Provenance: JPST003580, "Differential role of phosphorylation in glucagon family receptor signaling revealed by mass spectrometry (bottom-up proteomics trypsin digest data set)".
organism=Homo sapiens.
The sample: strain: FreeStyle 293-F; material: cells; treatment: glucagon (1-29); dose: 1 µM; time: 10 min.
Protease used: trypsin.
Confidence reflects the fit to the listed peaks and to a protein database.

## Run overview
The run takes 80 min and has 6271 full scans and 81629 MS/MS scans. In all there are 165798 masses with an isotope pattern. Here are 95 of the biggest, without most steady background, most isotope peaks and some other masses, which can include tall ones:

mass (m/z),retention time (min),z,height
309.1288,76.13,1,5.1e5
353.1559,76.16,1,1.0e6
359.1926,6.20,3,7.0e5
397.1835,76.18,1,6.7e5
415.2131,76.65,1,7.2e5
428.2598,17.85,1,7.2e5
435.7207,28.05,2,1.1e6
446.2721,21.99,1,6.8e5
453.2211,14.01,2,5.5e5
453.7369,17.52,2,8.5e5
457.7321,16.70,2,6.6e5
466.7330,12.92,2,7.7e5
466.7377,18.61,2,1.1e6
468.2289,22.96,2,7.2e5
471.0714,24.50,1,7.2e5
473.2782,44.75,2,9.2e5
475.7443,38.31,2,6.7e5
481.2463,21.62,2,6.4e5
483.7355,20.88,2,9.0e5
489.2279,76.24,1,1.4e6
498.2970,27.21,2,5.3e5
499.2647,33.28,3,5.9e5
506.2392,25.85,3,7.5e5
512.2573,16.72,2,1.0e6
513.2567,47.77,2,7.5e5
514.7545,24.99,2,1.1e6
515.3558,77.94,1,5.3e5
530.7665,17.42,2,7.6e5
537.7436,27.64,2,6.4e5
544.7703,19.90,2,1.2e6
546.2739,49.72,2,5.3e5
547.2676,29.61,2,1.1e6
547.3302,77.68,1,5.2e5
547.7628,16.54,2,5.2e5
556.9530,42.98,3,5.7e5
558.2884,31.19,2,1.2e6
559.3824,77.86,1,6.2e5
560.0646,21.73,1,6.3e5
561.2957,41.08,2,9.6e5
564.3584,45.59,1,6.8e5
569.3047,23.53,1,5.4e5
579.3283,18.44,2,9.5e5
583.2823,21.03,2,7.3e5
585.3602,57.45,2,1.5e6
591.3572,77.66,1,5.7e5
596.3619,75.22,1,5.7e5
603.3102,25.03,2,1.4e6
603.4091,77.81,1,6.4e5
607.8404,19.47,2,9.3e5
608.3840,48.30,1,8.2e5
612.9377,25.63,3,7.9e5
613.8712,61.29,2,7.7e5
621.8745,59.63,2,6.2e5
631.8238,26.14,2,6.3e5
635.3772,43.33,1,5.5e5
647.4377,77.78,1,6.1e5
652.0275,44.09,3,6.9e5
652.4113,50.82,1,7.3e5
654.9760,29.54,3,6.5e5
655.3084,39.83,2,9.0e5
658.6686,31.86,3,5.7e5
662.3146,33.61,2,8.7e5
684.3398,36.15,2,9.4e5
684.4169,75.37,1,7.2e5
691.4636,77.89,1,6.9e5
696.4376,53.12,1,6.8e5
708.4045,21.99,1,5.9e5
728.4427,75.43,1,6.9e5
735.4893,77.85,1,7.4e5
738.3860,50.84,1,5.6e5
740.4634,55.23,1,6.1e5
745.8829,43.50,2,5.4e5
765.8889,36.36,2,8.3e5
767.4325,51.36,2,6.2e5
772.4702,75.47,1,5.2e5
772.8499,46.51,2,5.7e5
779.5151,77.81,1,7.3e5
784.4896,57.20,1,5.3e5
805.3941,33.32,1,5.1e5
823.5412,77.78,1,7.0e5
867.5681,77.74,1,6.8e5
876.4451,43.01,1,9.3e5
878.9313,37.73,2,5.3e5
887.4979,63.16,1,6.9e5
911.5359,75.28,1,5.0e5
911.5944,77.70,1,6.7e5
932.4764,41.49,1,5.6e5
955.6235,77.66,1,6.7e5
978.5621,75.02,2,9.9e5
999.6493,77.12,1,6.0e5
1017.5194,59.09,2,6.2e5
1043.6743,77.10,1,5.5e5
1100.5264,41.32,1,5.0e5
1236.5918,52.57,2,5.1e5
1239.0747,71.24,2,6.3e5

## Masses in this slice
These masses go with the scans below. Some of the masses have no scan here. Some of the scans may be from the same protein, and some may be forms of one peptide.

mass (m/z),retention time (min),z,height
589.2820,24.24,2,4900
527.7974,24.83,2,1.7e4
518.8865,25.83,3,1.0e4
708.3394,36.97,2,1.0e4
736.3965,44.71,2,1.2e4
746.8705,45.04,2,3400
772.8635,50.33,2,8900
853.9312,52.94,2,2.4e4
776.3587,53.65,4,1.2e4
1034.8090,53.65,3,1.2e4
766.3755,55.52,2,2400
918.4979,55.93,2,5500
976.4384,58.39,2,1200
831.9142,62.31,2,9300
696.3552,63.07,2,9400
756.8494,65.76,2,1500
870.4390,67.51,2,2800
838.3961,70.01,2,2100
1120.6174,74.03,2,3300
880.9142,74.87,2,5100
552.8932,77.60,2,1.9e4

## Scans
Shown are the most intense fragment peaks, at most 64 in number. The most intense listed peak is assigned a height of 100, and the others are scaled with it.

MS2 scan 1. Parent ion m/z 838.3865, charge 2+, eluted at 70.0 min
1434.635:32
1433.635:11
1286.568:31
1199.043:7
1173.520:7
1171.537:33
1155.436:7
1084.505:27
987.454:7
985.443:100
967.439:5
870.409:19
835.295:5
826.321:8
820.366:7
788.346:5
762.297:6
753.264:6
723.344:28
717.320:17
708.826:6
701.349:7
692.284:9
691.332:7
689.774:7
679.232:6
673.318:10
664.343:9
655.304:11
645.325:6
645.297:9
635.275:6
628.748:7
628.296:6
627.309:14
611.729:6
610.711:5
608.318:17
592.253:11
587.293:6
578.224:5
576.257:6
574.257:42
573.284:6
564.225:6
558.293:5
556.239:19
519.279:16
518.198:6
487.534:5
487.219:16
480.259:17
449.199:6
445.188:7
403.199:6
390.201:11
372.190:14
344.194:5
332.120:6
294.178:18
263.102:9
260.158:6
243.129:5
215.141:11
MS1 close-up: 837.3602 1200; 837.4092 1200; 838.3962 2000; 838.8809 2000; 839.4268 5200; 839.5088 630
Top candidate: ELFDSVDFDQWFK - 99%
Matched peaks: a2 215.141, int. FD 263.102, y2 294.178, b3-H2O 372.190, b3 390.201, int. FDSV 449.199, y3 480.259, b4-H2O 487.219, b5-H2O 574.257, b5 592.253, y4 608.318, y10-NH3++ 635.275, b6-H2O 673.318, b6 691.332, y11++ 717.320, y5 723.344, b7-H2O 788.346, y6 870.409, y7-H2O 967.439, y7 985.443, y8 1084.505, y9 1171.537, y10 1286.568, y11 1433.635

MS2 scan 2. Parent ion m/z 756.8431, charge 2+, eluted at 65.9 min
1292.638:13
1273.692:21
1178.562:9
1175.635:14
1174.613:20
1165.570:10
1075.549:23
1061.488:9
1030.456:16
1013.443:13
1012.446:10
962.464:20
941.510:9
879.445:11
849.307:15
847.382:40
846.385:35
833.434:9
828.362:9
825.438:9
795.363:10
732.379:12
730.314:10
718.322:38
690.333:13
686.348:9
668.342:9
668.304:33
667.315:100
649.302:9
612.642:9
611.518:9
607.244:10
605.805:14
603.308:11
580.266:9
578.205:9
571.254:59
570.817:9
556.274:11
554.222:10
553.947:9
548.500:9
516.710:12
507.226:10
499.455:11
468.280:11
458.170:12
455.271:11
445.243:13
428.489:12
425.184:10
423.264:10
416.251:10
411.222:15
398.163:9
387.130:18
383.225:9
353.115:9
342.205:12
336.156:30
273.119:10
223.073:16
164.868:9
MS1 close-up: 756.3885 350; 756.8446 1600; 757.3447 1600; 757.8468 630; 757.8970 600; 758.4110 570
Top candidate: C(cam)PEALFQPSFLGM(ox) - 99%
Matched peaks: y2 223.073, y3 336.156, b3 387.130, int. PEAL 411.222, int. PSFL 445.243, b4 458.170, b5 571.254, y6-CH4SO 603.308, y6-H2O 649.302, y6 667.315, int. PEALFQ 686.348, b6 718.322, y7 795.363, b7-H2O 828.362, b7 846.385, b9-H2O 1012.446, b9-NH3 1013.443, b9 1030.456

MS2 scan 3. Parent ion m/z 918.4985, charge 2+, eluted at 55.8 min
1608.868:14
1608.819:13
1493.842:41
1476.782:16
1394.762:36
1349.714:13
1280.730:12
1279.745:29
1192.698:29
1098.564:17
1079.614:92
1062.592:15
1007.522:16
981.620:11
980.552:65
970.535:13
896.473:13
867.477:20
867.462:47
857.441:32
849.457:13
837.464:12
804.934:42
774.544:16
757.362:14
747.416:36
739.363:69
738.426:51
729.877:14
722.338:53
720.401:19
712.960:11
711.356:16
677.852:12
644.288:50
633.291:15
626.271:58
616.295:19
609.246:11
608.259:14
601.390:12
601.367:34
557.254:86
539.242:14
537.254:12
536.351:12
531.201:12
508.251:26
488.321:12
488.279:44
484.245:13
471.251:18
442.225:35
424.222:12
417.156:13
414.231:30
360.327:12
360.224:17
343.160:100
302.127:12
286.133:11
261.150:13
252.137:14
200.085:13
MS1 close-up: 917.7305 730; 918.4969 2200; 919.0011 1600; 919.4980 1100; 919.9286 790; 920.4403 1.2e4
Top candidate: (cam)-GLDVDSLVIEHIQVNK - 75%
Matched peaks: b3 343.160, y3 360.224, a4 414.231, b4-H2O 424.222, b4 442.225, y4-NH3 471.251, y4 488.279, int. EHIQ 508.251, b5-H2O 539.242, b5 557.254, y5 601.367, a6 616.295, b6-H2O 626.271, b6 644.288, b13-H2O++ 729.877, y6 738.426, b7-H2O 739.363, y13++ 747.416, b7 757.362, y14++ 804.934, y7-H2O 849.457, y7 867.462, y8 980.552, y9-NH3 1062.592, y9 1079.614, b10 1098.564, y10 1192.698, y11 1279.745, y12 1394.762, b13 1476.782, y13 1493.842, y14 1608.868

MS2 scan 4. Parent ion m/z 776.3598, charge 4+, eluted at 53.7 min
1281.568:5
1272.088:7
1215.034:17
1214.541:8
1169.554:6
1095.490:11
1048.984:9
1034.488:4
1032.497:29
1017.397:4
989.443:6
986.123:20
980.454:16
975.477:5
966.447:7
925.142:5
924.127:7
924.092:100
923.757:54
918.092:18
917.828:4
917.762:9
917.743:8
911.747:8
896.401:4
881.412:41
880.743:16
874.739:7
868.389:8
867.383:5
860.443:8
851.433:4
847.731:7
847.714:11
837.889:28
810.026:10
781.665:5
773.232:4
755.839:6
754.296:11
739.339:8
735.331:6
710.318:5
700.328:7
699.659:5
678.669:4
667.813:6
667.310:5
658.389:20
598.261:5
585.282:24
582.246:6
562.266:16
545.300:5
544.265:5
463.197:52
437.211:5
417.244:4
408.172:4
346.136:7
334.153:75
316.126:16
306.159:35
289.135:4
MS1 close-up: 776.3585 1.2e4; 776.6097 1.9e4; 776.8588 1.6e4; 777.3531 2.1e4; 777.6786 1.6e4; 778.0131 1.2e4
Top candidate: FWEVISDEHGIDPTGSYHGDSDLQLER - 99%
Matched peaks: a2 306.159, int. WE 316.126, b2 334.153, y3 417.244, int. EHGI 437.211, b3 463.197, y4 545.300, b4 562.266, y10++ 585.282, y5 658.389, y19+++ 699.659, y12++ 710.318, y22+++ 810.026, y15++ 837.889, y23+++ 847.714, y7 860.443, y24+++ 880.743, y25+++ 923.757, y25+++ M+1 924.092, y8 975.477, y18++ 980.454, y9 1032.497, y19++ 1048.984, y10 1169.554, y22++ 1214.541, y22++ M+1 1215.034

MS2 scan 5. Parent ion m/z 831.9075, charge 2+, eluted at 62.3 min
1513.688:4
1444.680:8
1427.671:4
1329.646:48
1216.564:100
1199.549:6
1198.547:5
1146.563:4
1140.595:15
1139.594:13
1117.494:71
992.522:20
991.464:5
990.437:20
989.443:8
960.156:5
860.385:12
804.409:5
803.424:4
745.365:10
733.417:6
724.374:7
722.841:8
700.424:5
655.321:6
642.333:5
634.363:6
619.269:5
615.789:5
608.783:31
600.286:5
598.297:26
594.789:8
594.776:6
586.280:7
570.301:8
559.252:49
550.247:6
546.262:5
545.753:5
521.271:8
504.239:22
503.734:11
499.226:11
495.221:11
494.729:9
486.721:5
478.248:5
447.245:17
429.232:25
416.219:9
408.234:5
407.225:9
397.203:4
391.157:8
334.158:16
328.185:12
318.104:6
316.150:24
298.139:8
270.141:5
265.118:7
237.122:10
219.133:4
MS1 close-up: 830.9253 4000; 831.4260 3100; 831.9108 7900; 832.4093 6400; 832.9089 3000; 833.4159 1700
Top candidate: FVDHVFDEQVIDSL - 99%
Matched peaks: y2 219.133, y3-H2O 316.150, int. VID 328.185, y3 334.158, y4-H2O 429.232, y4 447.245, b8++ 495.221, b4 499.226, b9-H2O++ 550.247, b9++ 559.252, a5 570.301, b5 598.297, b10++ 608.783, b12++ 722.841, b6 745.365, y7 803.424, b7 860.385, b8 989.443, b9 1117.494, y10-H2O 1146.563, b10-H2O 1198.547, b10-NH3 1199.549, b10 1216.564, b11 1329.646, b12 1444.680, b13-H2O 1513.688

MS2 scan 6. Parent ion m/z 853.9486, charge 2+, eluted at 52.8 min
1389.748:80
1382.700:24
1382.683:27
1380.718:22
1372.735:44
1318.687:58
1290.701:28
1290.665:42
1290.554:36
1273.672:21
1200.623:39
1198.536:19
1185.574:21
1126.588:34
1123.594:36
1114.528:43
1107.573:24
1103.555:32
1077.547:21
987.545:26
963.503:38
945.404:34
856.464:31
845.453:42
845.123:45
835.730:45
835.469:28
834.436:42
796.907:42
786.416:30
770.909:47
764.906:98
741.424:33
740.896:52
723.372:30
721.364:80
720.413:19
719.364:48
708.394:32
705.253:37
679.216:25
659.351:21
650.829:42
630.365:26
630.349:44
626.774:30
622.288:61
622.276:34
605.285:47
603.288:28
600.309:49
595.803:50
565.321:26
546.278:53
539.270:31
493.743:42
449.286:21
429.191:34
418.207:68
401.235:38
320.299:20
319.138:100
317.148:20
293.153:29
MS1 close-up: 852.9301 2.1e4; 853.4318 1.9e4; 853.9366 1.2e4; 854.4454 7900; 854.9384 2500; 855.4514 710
Top candidate: NLVEQHIQDIVVHY - 98%
Matched peaks: y2 319.138, y3 418.207, b9++ 539.270, b10++ 595.803, y5 630.365, b6 721.364, b7 834.436, b9 1077.547, y9 1123.594

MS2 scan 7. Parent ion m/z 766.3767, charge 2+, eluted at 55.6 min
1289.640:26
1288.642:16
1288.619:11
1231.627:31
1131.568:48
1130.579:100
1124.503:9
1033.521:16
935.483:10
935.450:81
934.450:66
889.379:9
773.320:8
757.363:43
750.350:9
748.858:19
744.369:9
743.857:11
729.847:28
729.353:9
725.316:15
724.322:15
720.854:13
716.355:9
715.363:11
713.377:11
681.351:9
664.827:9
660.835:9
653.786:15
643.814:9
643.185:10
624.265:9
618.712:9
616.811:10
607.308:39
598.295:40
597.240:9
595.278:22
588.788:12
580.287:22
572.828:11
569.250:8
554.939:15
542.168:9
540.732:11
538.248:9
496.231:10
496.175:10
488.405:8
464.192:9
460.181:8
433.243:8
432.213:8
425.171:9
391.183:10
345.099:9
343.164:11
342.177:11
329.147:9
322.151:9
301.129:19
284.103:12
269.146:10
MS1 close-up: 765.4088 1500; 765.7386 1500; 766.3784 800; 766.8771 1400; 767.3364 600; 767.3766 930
Top candidate: (cam)-WGTPVPLEGFEDK - 90%
Matched peaks: b2 301.129, y3 391.183, y4 538.248, b5-H2O 580.287, y5 595.278, b5 598.295, y11-H2O++ 607.308, y6 724.322, p-H2O++ 757.363, y8 934.450, y9 1033.521, y10 1130.579, y11 1231.627, y12 1288.642, y12 M+1 1289.640

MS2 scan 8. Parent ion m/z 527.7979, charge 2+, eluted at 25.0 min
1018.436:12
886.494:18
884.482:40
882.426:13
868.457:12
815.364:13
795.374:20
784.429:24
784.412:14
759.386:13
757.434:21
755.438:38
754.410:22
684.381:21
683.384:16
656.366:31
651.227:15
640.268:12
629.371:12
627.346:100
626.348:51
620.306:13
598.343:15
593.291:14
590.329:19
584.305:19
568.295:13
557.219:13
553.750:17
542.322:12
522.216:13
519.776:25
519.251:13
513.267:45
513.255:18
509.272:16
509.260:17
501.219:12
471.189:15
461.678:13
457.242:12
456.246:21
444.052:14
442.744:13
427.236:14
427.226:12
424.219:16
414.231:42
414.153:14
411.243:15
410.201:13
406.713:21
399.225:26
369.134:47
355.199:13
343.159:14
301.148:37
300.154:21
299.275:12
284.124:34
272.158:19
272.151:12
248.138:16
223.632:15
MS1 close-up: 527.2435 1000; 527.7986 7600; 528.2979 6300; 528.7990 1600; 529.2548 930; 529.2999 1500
Top candidate: (cam)-IEKSPAPQK - 75%
Matched peaks: a2 272.158, b2 300.154, y3-NH3 355.199, y8++ 442.744, y6 627.346, y7 755.438, y8 884.482

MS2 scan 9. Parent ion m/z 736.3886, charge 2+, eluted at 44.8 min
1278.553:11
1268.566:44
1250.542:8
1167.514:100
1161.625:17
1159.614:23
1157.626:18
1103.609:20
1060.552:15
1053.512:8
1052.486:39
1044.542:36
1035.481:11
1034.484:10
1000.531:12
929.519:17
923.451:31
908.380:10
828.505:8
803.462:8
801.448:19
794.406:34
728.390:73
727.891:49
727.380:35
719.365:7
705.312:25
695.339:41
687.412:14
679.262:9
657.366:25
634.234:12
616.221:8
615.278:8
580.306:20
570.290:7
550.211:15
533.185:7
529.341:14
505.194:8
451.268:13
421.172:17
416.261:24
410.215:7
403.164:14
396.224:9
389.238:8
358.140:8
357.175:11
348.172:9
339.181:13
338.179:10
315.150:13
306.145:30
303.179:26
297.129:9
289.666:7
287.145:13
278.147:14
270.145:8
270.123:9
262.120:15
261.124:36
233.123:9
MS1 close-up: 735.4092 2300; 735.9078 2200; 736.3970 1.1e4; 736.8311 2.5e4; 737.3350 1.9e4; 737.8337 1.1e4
Top candidate: QWIDQNSALLQR - 99%
Matched peaks: a2 287.145, b2-H2O 297.129, y2 303.179, b2 315.150, int. IDQ 357.175, b3-H2O 410.215, y3 416.261, y4 529.341, y6 687.412, p-H2O++ 727.380, y7 801.448, y8 929.519, y9 1044.542, y10 1157.626

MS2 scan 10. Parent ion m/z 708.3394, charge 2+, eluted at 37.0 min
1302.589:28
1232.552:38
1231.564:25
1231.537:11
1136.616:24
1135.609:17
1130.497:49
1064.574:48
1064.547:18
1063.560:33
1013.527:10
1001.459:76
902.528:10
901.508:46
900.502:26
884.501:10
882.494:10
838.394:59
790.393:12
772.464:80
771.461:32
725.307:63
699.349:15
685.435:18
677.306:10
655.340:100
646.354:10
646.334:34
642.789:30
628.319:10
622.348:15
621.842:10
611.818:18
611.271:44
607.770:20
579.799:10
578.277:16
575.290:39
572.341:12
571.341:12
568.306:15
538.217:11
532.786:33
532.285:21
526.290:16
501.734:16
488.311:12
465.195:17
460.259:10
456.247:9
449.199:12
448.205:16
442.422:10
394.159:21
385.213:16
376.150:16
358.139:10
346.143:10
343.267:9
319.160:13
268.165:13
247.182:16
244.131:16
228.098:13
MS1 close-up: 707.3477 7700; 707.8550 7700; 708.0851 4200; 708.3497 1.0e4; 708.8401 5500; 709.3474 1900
Top candidate: IATEYLNYEDGK - 99%
Matched peaks: b3-H2O 268.165, y3 319.160, int. TEY-H2O 376.150, int. TEY 394.159, y4 448.205, int. ATEY 465.195, b5 578.277, y10-NH3++ 607.770, y5 611.271, y11-H2O++ 642.789, y6 725.307, y7 838.394, y8 1001.459, y9 1130.497, y10 1231.537, y11 1302.589

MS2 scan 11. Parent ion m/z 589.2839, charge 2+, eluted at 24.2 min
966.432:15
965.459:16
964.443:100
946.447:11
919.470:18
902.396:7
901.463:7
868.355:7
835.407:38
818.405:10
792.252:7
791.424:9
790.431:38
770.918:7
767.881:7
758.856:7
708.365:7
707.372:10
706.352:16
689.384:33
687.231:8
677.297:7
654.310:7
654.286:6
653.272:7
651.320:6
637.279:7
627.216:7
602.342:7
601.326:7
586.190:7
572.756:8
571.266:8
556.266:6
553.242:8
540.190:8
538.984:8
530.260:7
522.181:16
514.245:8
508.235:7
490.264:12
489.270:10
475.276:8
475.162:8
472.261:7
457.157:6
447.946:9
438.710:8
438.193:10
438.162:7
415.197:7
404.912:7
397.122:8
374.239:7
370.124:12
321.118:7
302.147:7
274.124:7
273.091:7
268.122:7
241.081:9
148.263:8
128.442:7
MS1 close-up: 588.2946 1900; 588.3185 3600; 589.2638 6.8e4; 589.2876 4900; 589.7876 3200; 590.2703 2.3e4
Top candidate: EEETSIDVAGK - 99%
Matched peaks: b2-H2O 241.081, b3-H2O 370.124, y4 374.239, y5 489.270, y6 602.342, y7 689.384, y8 790.431, y9-H2O 901.463, y9 919.470

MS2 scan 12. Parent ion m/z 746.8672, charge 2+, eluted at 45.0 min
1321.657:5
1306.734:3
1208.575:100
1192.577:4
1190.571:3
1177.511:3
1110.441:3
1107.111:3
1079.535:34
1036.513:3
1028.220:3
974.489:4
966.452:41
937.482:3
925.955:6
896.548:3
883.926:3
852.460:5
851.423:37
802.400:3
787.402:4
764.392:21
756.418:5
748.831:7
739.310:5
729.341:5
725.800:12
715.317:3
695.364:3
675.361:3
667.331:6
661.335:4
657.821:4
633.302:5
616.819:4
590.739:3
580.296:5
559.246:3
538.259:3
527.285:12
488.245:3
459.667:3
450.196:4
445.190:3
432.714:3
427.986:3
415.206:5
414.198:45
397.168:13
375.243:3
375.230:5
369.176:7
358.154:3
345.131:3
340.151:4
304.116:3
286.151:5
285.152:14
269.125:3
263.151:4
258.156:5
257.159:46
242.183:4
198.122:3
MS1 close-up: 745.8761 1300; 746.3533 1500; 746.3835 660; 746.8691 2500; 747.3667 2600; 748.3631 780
Top candidate: (cam)-NIEIDSPYEISR - 90%
Matched peaks: a2 257.159, b2 285.152, y3 375.230, b3-NH3 397.168, b3 414.198, int. EIDS 445.190, b4 527.285, y11++ 661.335, y5 667.331, b6 729.341, y6 764.392, y7 851.423, y8 966.452, y9 1079.535, y10-H2O 1190.571, y10 1208.575, y11 1321.657

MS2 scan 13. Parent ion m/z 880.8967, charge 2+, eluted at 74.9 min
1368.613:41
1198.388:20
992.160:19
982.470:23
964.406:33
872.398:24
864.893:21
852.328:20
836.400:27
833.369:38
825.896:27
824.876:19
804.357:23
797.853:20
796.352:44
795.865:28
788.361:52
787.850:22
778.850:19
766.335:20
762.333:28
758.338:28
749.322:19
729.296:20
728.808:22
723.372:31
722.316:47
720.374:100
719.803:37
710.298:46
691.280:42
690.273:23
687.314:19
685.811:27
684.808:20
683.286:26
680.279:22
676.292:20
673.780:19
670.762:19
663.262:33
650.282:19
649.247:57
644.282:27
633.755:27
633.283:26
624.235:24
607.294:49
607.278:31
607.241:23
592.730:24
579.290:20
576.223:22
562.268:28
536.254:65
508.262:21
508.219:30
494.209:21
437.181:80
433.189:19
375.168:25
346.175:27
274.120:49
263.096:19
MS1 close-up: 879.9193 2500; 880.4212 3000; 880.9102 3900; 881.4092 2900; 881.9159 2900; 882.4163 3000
Top candidate: LC(cam)YVALDFEQEMATA - 99%
Matched peaks: b2 274.120, y4-H2O 375.168, b3 437.181, int. C(cam)YVA 494.209, a4 508.262, b4 536.254, b5 607.294, y6 650.282, b6 720.374, b8 982.470, b11 1368.613

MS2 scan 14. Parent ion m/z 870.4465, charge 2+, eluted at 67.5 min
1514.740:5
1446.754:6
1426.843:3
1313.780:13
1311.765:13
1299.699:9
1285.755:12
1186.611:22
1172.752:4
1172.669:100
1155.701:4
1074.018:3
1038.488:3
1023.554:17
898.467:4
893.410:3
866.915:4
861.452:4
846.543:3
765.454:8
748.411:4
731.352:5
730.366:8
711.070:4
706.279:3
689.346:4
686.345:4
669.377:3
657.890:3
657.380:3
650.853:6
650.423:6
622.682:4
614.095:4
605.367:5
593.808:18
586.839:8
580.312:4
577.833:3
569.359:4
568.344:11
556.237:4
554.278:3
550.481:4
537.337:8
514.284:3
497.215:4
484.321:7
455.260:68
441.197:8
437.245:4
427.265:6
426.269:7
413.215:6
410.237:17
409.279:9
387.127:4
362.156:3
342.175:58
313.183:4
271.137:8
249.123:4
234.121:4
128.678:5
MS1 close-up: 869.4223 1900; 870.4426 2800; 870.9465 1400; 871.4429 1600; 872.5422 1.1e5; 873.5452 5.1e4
Top candidate: VPVLQLDSGNYLFSTS - 99%
Matched peaks: b4 409.279, y4 441.197, b5 537.337, y5 554.278, b6 650.423, b7-NH3 748.411, b7 765.454, p-H2O++ 861.452, b10 1023.554, b11 1186.611, b12 1299.699, b13 1446.754

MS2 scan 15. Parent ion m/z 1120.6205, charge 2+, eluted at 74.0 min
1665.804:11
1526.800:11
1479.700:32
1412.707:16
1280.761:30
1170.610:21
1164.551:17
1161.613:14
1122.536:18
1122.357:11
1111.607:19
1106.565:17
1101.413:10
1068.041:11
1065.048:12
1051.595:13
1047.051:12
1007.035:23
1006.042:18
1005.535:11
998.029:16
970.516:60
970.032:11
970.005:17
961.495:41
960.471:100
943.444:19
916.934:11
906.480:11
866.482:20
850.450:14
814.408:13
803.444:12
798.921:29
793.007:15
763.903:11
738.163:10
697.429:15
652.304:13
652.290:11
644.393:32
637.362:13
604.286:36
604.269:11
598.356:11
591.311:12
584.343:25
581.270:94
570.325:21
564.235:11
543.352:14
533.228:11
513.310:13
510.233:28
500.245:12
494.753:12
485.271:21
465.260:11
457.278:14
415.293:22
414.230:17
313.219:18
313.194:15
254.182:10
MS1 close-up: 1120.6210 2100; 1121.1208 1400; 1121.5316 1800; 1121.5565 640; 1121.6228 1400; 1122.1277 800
Top candidate: AGLITNFNEPINQIATQIAVL - 90%
Matched peaks: y4 415.293, y5 543.352, b6 570.325, int. PINQIA 637.362, y6 644.393, y7-H2O 697.429, b8-NH3 814.408, b9-NH3 943.444, b9 960.471, p-H2O++ 1111.607, b11 1170.610, y12 1280.761, b13 1412.707

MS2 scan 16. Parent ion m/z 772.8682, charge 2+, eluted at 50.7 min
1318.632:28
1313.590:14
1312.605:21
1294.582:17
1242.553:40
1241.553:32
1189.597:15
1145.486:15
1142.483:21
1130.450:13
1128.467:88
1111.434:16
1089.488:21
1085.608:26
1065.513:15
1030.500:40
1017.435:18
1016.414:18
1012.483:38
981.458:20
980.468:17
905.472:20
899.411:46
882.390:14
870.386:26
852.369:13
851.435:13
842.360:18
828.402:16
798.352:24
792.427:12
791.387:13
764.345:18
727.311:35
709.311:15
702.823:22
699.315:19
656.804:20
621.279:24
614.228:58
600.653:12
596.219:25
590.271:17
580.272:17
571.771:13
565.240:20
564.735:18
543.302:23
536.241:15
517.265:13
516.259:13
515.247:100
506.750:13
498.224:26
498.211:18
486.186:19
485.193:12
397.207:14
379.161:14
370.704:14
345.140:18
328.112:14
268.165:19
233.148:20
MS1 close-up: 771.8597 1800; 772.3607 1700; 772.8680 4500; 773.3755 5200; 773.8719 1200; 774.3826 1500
Top candidate: AVTNEPEEEELATL - 80%
Matched peaks: y2 233.148, int. TNE 345.140, int. EPEE 485.193, b5-NH3 498.224, b5 515.247, int. PEEEE 614.228, int. PEEEEL 727.311, p-NH3++ 764.345, b8-H2O 852.369, b8 870.386, y9-H2O 1012.483, y9 1030.500, b10-NH3 1111.434, b10 1128.467, b11 1241.553, b11 M+1 1242.553, b12-H2O 1294.582, b12 1312.605

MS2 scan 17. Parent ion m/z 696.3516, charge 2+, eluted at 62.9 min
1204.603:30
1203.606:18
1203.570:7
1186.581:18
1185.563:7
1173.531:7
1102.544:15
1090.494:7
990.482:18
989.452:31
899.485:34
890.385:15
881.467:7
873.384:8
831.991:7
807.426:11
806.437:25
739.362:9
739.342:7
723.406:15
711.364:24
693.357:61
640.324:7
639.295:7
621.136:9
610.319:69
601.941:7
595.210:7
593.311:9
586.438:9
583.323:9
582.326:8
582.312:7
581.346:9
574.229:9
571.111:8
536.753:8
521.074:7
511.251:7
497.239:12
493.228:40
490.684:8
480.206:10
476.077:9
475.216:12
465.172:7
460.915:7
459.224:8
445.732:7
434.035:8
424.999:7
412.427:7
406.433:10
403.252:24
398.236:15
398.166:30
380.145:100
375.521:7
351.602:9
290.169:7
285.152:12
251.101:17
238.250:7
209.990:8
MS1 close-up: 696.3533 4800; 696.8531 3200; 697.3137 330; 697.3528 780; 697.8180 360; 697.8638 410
Top candidate: SYELPDGQVITIG - 99%
Matched peaks: b2 251.101, y3 290.169, b3 380.145, int. PDGQ 398.166, int. GQVI 398.236, y4 403.252, b4-H2O 475.216, b4 493.228, int. PDGQVI 610.319, y9-H2O 881.467, b8 890.385, y9 899.485, b9 989.452, b10 1102.544, b11-H2O 1185.563

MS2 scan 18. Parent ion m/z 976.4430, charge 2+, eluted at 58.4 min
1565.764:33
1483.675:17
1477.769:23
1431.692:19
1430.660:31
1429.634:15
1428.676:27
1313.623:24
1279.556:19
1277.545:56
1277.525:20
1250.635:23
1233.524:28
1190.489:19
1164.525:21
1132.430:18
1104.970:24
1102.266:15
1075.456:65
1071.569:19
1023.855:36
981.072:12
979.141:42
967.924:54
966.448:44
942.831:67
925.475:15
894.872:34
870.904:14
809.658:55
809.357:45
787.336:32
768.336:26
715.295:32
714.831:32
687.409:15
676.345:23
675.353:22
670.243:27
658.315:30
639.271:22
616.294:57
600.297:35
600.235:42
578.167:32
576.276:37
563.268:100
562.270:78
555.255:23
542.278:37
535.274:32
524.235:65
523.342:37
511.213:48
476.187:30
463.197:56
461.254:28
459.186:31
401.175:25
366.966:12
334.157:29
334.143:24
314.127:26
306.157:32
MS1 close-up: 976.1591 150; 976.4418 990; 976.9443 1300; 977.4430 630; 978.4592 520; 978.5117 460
Against scan 4, the neutral mass is about 1150.54 Da lighter. Recurring here: scan 4's b2, b3 and b4.
Top candidate: FWEVISDEHGIDPTGSY - 99%
Matched peaks: a2 306.157, b2 334.157, b3 463.197, y5 524.235, b4 562.270, y6 639.271, b5 675.353, b12++ 714.831, y8 809.357, p-NH3++ 967.924, y10 1075.456, y11 1190.489, y12 1277.525, b11 1313.623

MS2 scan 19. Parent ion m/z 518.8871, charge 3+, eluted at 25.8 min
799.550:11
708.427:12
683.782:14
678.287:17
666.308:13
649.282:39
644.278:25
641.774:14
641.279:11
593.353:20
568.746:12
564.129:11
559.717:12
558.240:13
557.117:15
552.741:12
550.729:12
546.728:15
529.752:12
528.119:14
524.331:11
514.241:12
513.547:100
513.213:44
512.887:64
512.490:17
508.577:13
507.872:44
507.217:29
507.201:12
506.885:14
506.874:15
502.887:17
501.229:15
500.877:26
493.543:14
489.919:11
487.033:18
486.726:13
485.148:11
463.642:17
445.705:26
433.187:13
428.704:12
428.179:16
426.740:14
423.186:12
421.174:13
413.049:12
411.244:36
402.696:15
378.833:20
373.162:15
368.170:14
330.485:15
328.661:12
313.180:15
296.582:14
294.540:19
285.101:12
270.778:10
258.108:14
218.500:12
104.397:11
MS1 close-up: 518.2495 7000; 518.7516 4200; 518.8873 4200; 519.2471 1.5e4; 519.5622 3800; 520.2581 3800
Top candidate: QEYDESGPSIVHR + a calcium ion in place of two protons (+37.947 Da) (site open) - 90%
Matched peaks: b2 258.108, y10+++ 378.833, y3 411.244, b3 421.174, y8++ 426.740, y11+++ 433.187, p-H2O+++ 512.887, p-NH3+++ 513.213, y4 524.331, b4-NH3 557.117, y5-H2O 593.353, y11++ 649.282, y6 708.427

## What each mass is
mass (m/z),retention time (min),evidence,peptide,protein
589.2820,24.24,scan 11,EEETSIDVAGK,SLC16A1
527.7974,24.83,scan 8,(cam)-IEKSPAPQK (uncertain),"AHI1, if the peptide is right"
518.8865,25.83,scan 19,"QEYDESGPSIVHR, carrying a calcium ion in place of two protons (+37.947 Da) at an undetermined site",ACTG1 (or a close relative)
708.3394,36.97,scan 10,IATEYLNYEDGK,MARS1
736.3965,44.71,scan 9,QWIDQNSALLQR,NUP62
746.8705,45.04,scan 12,(cam)-NIEIDSPYEISR,RPN1
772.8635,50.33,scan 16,AVTNEPEEEELATL (uncertain),"MARS1, if the peptide is right"
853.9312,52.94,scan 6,NLVEQHIQDIVVHY,RPN1
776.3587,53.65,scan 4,FWEVISDEHGIDPTGSYHGDSDLQLER,TUBB2B (or a close relative)
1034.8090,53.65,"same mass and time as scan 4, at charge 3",FWEVISDEHGIDPTGSYHGDSDLQLER,TUBB2B (or a close relative)
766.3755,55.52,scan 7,(cam)-WGTPVPLEGFEDK,MARS1
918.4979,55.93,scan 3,(cam)-GLDVDSLVIEHIQVNK (uncertain),"RPL17, if the peptide is right"
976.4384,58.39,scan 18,FWEVISDEHGIDPTGSY,TUBB2B (or a close relative)
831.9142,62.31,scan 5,FVDHVFDEQVIDSL,RPN1
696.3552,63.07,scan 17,SYELPDGQVITIG,ACTG1 (or a close relative)
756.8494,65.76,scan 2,C(cam)PEALFQPSFLGM(ox),ACTG1 (or a close relative)
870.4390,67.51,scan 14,VPVLQLDSGNYLFSTS,MARS1
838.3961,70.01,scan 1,ELFDSVDFDQWFK,IPO11
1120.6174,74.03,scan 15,AGLITNFNEPINQIATQIAVL,IPO11
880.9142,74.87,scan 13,LC(cam)YVALDFEQEMATA,ACTG1 (or a close relative)
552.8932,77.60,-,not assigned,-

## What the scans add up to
- Scans 1 and 15: 2 peptides of Importin-11 (IPO11, Q9UI26). These scans cover residues 92-112 and 463-475 of its 975 residues.
- Scans 2, 13, 17 and 19: 4 peptides of Actin, cytoplasmic 2 (ACTG1, P63261). These scans cover residues 216-230, 239-251, 257-269 and 360-372 of its 375 residues. Each could also come from a close relative.
- Scans 4 and 18: 2 peptides of Tubulin beta-2B chain (TUBB2B, Q9BVA1). These scans cover residues 20-46 of its 445 residues. Each could also come from a close relative.
- Scans 5, 6 and 12: 3 peptides of Dolichyl-diphosphooligosaccharide--protein glycosyltransferase subunit 1 (RPN1, P04843). These scans cover residues 355-368, 380-391 and 415-428 of its 607 residues.
- Scans 7, 10 and 14: 3 peptides of Methionine--tRNA ligase, cytoplasmic (MARS1, P56192). These scans cover residues 48-63, 501-513 and 582-593 of its 900 residues. Scan 16 may belong here too.